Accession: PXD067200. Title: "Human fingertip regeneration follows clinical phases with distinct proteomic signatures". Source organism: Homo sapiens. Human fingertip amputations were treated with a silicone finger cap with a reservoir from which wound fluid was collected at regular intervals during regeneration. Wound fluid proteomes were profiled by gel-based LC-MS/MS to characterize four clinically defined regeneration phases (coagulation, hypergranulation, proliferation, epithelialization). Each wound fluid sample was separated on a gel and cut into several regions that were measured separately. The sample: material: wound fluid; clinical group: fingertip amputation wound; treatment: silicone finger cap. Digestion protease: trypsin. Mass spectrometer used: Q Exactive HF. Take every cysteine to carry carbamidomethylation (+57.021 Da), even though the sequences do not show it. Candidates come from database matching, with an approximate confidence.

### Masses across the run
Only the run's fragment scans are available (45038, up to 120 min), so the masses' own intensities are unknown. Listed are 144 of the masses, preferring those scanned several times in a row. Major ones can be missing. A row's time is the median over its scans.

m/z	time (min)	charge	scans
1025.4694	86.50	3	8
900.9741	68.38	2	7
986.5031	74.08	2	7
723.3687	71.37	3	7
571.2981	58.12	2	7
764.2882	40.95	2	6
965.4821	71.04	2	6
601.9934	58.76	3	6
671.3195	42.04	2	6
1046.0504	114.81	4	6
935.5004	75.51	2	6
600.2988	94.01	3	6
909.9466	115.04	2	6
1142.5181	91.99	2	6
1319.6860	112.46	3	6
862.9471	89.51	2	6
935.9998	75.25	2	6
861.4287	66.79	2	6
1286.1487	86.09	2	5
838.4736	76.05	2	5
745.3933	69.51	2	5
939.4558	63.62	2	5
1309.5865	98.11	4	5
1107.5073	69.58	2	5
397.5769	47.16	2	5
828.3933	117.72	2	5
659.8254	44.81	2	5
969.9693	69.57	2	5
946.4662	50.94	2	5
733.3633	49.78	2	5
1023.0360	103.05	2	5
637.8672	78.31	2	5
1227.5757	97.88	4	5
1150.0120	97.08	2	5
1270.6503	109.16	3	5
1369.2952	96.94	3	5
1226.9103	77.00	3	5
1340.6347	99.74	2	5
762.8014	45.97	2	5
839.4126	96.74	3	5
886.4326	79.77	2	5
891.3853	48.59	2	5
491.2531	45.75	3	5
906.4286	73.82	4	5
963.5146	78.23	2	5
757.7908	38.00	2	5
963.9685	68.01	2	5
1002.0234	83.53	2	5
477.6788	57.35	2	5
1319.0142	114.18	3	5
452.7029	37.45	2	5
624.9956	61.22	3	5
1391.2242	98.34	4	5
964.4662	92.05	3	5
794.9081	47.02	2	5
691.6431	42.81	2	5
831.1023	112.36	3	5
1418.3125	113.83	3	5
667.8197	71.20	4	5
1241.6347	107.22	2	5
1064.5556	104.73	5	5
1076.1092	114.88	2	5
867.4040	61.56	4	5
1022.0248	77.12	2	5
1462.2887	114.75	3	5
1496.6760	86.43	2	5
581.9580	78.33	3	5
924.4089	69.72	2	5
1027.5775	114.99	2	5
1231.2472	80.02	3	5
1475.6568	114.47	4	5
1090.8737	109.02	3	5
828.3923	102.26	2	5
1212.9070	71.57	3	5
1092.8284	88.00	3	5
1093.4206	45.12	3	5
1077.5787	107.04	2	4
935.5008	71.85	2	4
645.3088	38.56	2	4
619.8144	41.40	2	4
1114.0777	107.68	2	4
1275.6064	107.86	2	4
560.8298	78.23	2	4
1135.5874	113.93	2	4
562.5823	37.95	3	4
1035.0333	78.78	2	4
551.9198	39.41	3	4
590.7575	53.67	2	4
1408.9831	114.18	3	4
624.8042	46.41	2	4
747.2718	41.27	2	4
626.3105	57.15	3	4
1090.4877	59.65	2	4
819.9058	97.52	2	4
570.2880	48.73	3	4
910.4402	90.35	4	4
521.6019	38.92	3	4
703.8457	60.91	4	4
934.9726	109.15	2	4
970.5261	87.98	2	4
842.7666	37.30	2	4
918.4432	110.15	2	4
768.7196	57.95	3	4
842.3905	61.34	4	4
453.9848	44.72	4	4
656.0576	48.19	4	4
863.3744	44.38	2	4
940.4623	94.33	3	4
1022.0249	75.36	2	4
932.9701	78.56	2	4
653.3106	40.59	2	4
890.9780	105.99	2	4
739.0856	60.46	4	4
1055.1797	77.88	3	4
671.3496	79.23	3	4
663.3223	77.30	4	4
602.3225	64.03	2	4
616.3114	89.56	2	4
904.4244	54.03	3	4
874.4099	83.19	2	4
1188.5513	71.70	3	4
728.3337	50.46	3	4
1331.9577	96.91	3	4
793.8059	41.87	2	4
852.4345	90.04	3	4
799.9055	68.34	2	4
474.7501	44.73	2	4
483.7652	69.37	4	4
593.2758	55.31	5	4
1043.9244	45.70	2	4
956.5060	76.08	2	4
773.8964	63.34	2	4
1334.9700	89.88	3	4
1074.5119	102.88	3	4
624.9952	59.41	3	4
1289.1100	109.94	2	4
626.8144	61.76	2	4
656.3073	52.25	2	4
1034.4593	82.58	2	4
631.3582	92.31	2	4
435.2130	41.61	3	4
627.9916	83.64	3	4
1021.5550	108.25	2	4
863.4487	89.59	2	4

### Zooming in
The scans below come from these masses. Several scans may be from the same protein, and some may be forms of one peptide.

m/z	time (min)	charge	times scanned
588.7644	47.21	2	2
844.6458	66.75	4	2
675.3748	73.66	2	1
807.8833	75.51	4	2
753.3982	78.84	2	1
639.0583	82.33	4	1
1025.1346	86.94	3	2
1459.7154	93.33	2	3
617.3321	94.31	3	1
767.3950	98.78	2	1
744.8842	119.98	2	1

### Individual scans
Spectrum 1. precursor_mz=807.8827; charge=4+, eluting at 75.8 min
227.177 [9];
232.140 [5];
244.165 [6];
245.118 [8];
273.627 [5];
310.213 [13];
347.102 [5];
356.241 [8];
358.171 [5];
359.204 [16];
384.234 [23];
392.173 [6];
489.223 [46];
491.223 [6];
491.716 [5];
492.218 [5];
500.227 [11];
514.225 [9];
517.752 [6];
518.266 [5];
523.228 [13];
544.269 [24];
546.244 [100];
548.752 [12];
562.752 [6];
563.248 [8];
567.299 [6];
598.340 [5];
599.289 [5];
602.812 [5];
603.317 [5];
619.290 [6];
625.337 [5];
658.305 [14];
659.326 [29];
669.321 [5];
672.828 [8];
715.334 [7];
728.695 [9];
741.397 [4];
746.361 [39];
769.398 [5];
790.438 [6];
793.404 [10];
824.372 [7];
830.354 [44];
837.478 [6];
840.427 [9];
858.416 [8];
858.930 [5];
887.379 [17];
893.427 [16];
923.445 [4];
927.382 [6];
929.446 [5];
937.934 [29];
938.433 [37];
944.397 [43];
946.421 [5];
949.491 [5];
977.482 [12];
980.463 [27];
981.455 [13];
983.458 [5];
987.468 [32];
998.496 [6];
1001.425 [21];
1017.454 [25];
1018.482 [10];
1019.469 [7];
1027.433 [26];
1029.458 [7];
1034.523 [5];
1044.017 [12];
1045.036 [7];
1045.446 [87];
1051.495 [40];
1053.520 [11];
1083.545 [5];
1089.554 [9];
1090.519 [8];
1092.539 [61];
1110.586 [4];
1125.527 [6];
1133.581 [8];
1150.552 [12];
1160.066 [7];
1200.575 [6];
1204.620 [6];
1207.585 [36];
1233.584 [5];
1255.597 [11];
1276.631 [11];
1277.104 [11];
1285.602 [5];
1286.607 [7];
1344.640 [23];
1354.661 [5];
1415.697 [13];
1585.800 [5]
Peptide call: RGGICNGDGGTPLVCEGLAHGVASFSLGPCGR
Confidence in the match: confident
Runners-up: none
Fragment assignments:
y2: 232.140
y4 2+: 245.118
y5 2+: 273.627
internal PLV: 310.213
internal CEG: 347.102
a4: 356.241
b7 2+: 358.171
b4: 384.234
y3: 392.173
y4: 489.223
b11-H2O 2+: 514.225
b11 2+: 523.228
b5: 544.269
y5: 546.244
b12-H2O 2+: 562.752
b12-NH3 2+: 563.248
internal PLVCE: 599.289
b13-H2O 2+: 619.290
b6: 658.305
y6: 659.326
b14-NH3 2+: 669.321
y13 2+: 672.828
b7: 715.334
y21 3+: 728.695
y7: 746.361
y16 2+: 793.404
b8: 830.354
b9: 887.379
y8: 893.427
b10-NH3: 927.382
y18 2+: 937.934
y18 2+ isotope: 938.433
b10: 944.397
y9: 980.463
y19 2+: 987.468
a11: 1017.454
b11-H2O: 1027.433
y20 2+: 1044.017
b11: 1045.446
y10: 1051.495
y21-H2O 2+: 1083.545
y21 2+: 1092.539
y11: 1150.552
y12: 1207.585
b25-NH3 2+: 1233.584
b13: 1255.597
b26-NH3 2+: 1277.104
b26 2+: 1285.602
y13: 1344.640
b14: 1354.661
y14: 1415.697
y16: 1585.800

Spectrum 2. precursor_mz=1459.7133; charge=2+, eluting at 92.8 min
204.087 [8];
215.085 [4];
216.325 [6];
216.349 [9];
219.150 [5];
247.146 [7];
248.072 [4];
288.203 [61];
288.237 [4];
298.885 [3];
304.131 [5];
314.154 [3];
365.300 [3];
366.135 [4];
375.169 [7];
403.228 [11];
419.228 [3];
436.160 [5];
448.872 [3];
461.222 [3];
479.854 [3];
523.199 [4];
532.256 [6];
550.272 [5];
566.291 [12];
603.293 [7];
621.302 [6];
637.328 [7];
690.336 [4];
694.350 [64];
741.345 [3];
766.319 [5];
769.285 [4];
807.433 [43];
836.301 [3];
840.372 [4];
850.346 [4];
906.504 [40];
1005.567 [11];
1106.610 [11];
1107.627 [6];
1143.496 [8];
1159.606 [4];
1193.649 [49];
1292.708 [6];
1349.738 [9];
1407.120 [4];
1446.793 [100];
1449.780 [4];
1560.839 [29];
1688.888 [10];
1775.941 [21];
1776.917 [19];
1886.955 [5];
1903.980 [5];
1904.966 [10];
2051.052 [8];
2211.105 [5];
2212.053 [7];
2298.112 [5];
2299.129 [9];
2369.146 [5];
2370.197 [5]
Peptide call: FVMTAASCFQSQNPGVSTVVLGAYDLR
Confidence in the match: confident
Runners-up: none
Fragment assignments:
a2: 219.150
b2: 247.146
y2: 288.203
internal MTA: 304.131
internal MTAA: 375.169
y3: 403.228
internal CFQ: 436.160
b4-H2O: 461.222
internal SCFQ: 523.199
b5-H2O: 532.256
b5: 550.272
y4: 566.291
b6-H2O: 603.293
b6: 621.302
y5: 637.328
b7-H2O: 690.336
y6: 694.350
y7: 807.433
b8-H2O: 850.346
y8: 906.504
y9: 1005.567
y10: 1106.610
b10: 1143.496
y11: 1193.649
y12: 1292.708
y13: 1349.738
y14: 1446.793
y15: 1560.839
y16: 1688.888
y17: 1775.941
y18-NH3: 1886.955
y18: 1903.980
y19: 2051.052
y20: 2211.105
y21: 2298.112
y21 isotope: 2299.129
y22: 2369.146

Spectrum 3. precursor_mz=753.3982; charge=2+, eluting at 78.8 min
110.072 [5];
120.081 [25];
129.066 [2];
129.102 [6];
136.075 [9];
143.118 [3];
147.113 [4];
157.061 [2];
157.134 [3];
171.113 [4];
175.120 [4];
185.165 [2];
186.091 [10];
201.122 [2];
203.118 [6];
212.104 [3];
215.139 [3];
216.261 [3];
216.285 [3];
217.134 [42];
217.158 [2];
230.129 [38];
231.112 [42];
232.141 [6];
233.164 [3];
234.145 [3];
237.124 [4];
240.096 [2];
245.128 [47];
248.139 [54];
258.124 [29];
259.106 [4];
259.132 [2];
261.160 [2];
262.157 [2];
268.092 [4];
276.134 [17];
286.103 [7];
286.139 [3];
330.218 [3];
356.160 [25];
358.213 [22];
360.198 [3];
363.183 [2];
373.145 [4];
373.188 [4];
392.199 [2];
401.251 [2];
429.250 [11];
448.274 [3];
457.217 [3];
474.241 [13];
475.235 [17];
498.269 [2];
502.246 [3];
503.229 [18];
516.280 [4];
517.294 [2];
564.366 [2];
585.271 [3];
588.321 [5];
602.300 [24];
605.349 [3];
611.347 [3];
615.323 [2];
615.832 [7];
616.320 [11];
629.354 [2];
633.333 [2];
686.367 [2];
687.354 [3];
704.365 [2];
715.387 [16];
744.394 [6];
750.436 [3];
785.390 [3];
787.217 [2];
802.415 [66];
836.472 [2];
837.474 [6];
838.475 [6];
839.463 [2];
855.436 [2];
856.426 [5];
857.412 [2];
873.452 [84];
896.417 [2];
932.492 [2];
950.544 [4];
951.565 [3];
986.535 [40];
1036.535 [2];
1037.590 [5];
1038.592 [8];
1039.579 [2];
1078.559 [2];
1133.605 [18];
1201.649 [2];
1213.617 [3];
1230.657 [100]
Peptide call: QFPFLASIQNQGR
Confidence in the match: confident
Runners-up: none
Fragment assignments:
imm. F: 120.081
y1: 175.120
internal SI: 201.122
internal FP-CO: 217.134
y2: 232.141
internal FL-CO: 233.164
internal FP: 245.128
a2: 248.139
b2-H2O: 258.124
b2-NH3: 259.106
internal FL: 261.160
b2: 276.134
b3-NH3: 356.160
internal PFL: 358.213
y3: 360.198
b3: 373.188
internal FPF: 392.199
internal PFLA: 429.250
y4-NH3: 457.217
y4: 474.241
b4-H2O: 502.246
b4-NH3: 503.229
internal PFLAS: 516.280
y5-NH3: 585.271
y5: 602.300
b5-H2O: 615.323
y11 2+: 615.832
b5: 633.333
b6-H2O: 686.367
b6-NH3: 687.354
y6: 715.387
parent-H2O 2+: 744.394
y7-NH3: 785.390
y7: 802.415
y8-H2O: 855.436
y8-NH3: 856.426
y8: 873.452
y9: 986.535
y10: 1133.605
y11: 1230.657

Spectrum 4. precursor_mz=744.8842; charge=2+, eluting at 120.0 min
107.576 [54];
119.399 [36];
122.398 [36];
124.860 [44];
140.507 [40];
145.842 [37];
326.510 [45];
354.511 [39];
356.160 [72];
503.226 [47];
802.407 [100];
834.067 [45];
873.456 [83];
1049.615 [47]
Against scan 3, the neutral mass is about 17.03 Da lighter. Shared peaks include that scan's y7 and y8. Shifted by that mass: scan 3's b3 to 356.160.
Peptide call: (-17.03)-QFPFLASIQNQGR
Confidence in the match: fairly confident
Runners-up: none
Fragment assignments:
b3: 356.160
b4: 503.226
y7: 802.407
y8: 873.456

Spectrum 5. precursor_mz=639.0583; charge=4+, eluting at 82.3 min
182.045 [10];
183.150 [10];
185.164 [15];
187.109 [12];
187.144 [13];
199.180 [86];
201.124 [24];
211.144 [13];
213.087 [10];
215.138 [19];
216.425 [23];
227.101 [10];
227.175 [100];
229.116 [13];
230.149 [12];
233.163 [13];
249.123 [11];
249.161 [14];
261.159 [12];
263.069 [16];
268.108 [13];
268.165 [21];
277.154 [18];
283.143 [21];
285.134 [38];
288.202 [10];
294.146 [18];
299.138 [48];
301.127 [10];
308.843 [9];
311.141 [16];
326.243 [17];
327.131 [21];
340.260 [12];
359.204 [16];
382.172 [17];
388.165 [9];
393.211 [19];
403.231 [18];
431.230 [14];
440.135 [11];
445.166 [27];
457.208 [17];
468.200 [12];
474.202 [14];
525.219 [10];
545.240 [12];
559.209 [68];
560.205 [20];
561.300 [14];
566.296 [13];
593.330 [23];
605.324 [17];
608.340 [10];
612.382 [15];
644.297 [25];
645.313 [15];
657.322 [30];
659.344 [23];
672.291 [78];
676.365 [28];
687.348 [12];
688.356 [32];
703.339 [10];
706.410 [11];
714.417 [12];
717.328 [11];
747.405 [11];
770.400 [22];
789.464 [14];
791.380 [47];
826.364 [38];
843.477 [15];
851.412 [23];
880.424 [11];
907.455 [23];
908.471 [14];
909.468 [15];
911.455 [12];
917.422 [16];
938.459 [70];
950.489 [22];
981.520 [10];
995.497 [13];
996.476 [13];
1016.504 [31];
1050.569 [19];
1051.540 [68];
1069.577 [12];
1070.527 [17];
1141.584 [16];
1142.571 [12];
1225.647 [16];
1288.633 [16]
Peptide call: FHCNIPGLYYFAYHITVYM(+15.99)K
Confidence in the match: confident
Runners-up: none
Fragment assignments:
y2-CH4SO: 230.149
internal IPG: 268.165
b2: 285.134
y2: 294.146
internal YFA: 382.172
internal CNI: 388.165
y3-CH4SO: 393.211
internal PGLY: 431.230
b3: 445.166
y3: 457.208
internal YYF: 474.202
internal HCNI: 525.219
internal YYFA: 545.240
b4: 559.209
y5-CH4SO: 593.330
a5: 644.297
y5: 657.322
b5: 672.291
y6-CH4SO: 706.410
y6: 770.400
b7: 826.364
y7: 907.455
y8: 1070.527
y9: 1141.584
y10: 1288.633

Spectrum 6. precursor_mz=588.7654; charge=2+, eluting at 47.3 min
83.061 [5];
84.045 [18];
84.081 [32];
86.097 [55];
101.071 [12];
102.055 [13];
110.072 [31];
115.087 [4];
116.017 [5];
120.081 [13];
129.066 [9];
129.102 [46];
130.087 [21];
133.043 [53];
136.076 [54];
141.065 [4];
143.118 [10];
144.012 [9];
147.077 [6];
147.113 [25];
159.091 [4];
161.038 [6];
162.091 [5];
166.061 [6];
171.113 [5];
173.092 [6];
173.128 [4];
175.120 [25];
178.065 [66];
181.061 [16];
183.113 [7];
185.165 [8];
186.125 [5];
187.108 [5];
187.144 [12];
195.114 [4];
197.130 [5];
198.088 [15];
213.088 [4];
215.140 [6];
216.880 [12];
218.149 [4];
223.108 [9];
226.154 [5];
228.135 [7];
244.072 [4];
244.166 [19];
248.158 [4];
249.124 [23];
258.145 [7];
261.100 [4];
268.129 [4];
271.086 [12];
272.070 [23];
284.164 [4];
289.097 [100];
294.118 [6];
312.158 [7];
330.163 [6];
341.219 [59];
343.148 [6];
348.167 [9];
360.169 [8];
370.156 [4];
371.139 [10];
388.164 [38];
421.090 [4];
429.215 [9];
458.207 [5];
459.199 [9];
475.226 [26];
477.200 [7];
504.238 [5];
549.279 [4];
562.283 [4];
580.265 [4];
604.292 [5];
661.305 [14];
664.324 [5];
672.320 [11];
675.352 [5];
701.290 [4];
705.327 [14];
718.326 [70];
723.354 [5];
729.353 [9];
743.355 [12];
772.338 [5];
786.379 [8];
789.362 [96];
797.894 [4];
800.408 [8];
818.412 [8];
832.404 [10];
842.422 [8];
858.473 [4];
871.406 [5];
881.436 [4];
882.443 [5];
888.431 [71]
Peptide call: CQVAGWGS(+27.99)QR
Confidence in the match: fairly confident
Runners-up: none
Fragment assignments:
imm. Q-NH3: 84.045
imm. Q: 101.071
a1: 133.043
imm. W: 159.091
y1: 175.120
internal VAG: 228.135
a2: 261.100
b2-H2O: 271.086
b2-NH3: 272.070
b2: 289.097
a3: 360.169
b3-H2O: 370.156
b3-NH3: 371.139
b3: 388.164
b4: 459.199
y4: 475.226
y5: 661.305
y6: 718.326
y7-NH3: 772.338
y7: 789.362
y8-NH3: 871.406
y8: 888.431

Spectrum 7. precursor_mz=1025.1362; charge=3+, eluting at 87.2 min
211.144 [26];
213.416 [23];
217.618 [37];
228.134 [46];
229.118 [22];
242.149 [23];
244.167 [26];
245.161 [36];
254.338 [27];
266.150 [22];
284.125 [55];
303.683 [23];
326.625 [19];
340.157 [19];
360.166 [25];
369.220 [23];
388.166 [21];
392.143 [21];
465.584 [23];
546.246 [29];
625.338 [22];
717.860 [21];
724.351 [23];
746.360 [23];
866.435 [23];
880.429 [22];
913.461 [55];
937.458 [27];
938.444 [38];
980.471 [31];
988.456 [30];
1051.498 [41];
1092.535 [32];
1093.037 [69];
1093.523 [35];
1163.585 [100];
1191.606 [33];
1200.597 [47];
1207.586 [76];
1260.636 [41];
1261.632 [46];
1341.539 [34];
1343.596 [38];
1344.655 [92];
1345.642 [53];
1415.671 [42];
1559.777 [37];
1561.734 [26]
Peptide call: GGICN(+0.98)GDGGTPLVCEGLAHGVASFSLGPCGR
Confidence in the match: doubtful
Runners-up: none
Fragment assignments:
b3: 228.134
internal GLA: 242.149
b4: 388.166
y5: 546.246
y7: 746.360
y9: 980.471
y10: 1051.498
y21 2+: 1092.535
y21 2+ isotope: 1093.037
y12: 1207.586
b14-H2O: 1341.539
y13: 1344.655
y14: 1415.671

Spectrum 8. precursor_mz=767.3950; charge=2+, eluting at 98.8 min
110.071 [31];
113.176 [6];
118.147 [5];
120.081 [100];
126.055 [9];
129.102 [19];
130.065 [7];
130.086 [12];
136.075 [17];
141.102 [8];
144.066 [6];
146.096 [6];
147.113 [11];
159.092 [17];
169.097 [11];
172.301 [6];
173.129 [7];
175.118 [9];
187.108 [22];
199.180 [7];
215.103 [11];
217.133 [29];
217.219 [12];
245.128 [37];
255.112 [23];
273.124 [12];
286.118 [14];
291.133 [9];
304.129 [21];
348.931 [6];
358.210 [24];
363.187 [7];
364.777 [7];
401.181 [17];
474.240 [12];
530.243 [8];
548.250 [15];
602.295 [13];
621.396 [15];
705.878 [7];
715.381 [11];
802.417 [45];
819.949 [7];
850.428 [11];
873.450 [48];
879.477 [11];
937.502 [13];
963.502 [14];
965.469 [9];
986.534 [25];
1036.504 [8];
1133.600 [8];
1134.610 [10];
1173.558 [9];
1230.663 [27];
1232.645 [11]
Relative to scan 3, the neutral mass is about 27.99 Da heavier. The peaks in common include scan 3's y4, y5, y6, y7, y8, y9, y10 and y11. Moved by the same mass: that scan's b2 to 304.129, b3 to 401.181.
Peptide call: (+27.99)-QFPFLASIQNQGR
Confidence in the match: fairly confident
Runners-up: none
Fragment assignments:
imm. F: 120.081
y1: 175.118
internal FP-CO: 217.133
internal FP: 245.128
b2-H2O: 286.118
b2: 304.129
internal PFL: 358.210
b3: 401.181
y4: 474.240
b4-H2O: 530.243
b4: 548.250
y5: 602.295
y6: 715.381
y7: 802.417
y8: 873.450
y9: 986.534
y10: 1133.600
y10 isotope: 1134.610
y11: 1230.663

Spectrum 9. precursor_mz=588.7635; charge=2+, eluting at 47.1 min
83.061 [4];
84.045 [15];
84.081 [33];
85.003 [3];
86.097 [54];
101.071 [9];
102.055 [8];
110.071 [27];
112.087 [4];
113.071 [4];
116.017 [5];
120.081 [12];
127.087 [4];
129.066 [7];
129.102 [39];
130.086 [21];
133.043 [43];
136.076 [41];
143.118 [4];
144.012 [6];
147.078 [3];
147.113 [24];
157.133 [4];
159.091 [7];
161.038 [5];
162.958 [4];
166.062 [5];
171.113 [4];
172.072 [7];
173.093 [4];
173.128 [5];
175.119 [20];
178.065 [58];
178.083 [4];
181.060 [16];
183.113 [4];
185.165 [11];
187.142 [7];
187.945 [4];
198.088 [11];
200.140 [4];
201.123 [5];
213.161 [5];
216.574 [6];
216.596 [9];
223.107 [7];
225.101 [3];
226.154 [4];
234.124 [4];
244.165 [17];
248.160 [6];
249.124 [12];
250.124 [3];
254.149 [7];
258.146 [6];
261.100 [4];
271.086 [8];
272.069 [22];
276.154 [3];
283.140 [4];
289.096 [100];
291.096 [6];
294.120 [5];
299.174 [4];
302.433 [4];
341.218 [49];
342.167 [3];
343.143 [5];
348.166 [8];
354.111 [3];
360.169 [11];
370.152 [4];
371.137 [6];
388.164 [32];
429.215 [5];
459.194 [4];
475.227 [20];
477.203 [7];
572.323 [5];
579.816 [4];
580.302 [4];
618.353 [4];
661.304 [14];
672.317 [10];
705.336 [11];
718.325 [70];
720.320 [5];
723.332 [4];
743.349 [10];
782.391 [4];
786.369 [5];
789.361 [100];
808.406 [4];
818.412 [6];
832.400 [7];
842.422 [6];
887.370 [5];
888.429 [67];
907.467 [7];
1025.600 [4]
The same precursor as scan 6 and at about the same time. Recurring here: that scan's b2, b3, y1, y4, y5, y6, y7 and y8.
Peptide call: CQVAGWGS(+27.99)QR
Confidence in the match: fairly confident
Runners-up: none
Fragment assignments:
imm. Q-NH3: 84.045
imm. Q: 101.071
imm. R-NH3: 112.087
internal AG: 129.066
a1: 133.043
internal VA-CO: 143.118
imm. W: 159.091
internal VA: 171.113
y1: 175.119
a2: 261.100
b2-H2O: 271.086
b2-NH3: 272.069
b2: 289.096
a3: 360.169
b3-H2O: 370.152
b3-NH3: 371.137
b3: 388.164
y4: 475.227
y5: 661.304
y6: 718.325
y7: 789.361
y8: 888.429

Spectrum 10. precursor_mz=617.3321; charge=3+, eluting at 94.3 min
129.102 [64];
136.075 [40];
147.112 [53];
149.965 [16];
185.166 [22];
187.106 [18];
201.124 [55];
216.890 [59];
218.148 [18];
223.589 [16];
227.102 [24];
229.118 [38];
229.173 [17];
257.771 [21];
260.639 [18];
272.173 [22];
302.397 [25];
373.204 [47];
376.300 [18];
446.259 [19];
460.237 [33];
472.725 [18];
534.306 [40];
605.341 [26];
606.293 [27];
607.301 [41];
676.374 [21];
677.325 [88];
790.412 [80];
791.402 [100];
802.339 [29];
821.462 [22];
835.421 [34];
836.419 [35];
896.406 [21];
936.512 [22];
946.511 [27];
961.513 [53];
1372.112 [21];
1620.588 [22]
Peptide call: (+42.01)-VAHALAEGLGVIACIGEK
Confidence in the match: tentative
Runners-up: none
Fragment assignments:
y1-H2O: 129.102
y1: 147.112
y4: 446.259
b5: 534.306
b6: 605.341
y5: 606.293
y6: 677.325
y7: 790.412
b8: 791.402
y9: 946.511
b10: 961.513

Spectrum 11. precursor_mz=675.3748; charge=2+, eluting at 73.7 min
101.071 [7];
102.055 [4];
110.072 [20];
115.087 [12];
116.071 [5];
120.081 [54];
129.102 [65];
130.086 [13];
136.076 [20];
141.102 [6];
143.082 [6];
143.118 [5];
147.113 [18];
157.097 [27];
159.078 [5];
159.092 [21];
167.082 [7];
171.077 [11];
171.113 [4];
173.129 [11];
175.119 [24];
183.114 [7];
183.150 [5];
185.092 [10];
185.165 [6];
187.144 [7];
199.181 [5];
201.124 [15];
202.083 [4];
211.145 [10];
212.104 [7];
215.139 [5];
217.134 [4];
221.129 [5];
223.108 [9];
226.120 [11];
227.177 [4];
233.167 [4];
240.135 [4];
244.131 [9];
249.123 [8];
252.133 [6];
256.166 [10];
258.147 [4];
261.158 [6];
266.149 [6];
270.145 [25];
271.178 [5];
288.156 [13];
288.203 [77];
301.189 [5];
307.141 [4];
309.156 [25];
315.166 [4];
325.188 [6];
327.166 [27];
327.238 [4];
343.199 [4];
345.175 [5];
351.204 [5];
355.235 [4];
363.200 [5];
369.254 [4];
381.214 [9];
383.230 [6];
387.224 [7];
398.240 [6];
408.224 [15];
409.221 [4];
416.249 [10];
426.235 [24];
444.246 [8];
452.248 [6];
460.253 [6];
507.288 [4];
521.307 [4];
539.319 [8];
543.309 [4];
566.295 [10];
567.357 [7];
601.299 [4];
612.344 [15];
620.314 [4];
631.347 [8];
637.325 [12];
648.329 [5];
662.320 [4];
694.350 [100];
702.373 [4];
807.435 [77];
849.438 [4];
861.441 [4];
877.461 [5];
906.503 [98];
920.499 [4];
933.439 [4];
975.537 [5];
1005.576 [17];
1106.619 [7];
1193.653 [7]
Relative to scan 2, this peptide measures about 1568.68 Da lighter. Shared peaks include that scan's y4, y5, y6, y7, y8, y9, y10 and y11.
Peptide call: GVSTVVLGAYDLR
Confidence in the match: confident
Runners-up: none
Fragment assignments:
a2: 129.102
imm. Y: 136.076
internal LG-CO: 143.118
b2: 157.097
internal LG: 171.113
internal TV-CO: 173.129
y1: 175.119
internal TV-H2O: 183.114
internal TV: 201.124
b3-H2O: 226.120
b3: 244.131
internal VST-H2O: 270.145
y2-NH3: 271.178
internal VST: 288.156
y2: 288.203
b4-H2O: 327.166
b4: 345.175
internal VSTV: 387.224
a5: 416.249
b5-H2O: 426.235
b5: 444.246
b6: 543.309
y4: 566.295
y5-NH3: 620.314
y5: 637.325
y6: 694.350
y7: 807.435
y8: 906.503
y9: 1005.576
y10: 1106.619
y11: 1193.653

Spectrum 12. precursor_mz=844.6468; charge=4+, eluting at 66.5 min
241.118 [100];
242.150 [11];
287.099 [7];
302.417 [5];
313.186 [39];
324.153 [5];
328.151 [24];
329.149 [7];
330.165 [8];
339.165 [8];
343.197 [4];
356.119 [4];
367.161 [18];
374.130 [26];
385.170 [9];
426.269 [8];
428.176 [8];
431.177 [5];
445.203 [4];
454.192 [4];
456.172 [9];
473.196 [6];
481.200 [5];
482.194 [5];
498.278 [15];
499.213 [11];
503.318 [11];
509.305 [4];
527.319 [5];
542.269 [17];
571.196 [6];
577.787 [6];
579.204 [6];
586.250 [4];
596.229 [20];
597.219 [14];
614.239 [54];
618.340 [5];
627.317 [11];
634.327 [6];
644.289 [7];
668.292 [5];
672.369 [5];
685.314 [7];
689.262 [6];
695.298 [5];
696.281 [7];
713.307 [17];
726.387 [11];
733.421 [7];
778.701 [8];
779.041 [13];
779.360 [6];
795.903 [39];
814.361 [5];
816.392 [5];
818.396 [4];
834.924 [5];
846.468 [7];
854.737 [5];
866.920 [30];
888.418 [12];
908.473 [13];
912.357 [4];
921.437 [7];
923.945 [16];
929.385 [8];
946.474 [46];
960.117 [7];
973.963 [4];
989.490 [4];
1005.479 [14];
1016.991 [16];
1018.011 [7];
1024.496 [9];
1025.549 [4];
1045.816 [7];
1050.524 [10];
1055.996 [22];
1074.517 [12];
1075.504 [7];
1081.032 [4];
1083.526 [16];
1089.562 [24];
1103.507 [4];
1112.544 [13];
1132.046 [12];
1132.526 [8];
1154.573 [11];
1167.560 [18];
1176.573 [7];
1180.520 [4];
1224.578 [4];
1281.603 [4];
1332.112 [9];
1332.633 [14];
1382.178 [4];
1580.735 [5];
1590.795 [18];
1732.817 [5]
Peptide call: TSAPEHLAGEWSLWSPCSRTCSAGISSRER
Confidence in the match: doubtful
Runners-up: none
Fragment assignments:
b4-H2O: 339.165
y5: 634.327

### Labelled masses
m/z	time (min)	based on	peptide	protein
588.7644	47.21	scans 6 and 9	CQVAGWGS(+27.99)QR	AZU1
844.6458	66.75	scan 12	TSAPEHLAGEWSLWSPCSRTCSAGISSRER (only a guess)	-
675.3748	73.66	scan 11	GVSTVVLGAYDLR	AZU1
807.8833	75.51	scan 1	RGGICNGDGGTPLVCEGLAHGVASFSLGPCGR	AZU1
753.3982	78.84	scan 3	QFPFLASIQNQGR	AZU1
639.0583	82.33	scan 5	FHCNIPGLYYFAYHITVYM(+15.99)K	ADIPOQ
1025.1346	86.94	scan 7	GGICN(+0.98)GDGGTPLVCEGLAHGVASFSLGPCGR (only a guess)	AZU1, if the peptide is right
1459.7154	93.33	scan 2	FVMTAASCFQSQNPGVSTVVLGAYDLR	AZU1
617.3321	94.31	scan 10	(+42.01)-VAHALAEGLGVIACIGEK (uncertain)	TPI1, if the peptide is right
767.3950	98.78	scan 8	(+27.99)-QFPFLASIQNQGR	AZU1
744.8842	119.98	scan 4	(-17.03)-QFPFLASIQNQGR	AZU1

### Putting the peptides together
- Scans 1, 2, 3, 4, 6, 8, 9 and 11: 5 peptides of Azurocidin (AZU1, P20160). These scans cover residues 37-49, 61-87, 149-158 and 193-224 of its 251 residues. Scan 7 may belong here too.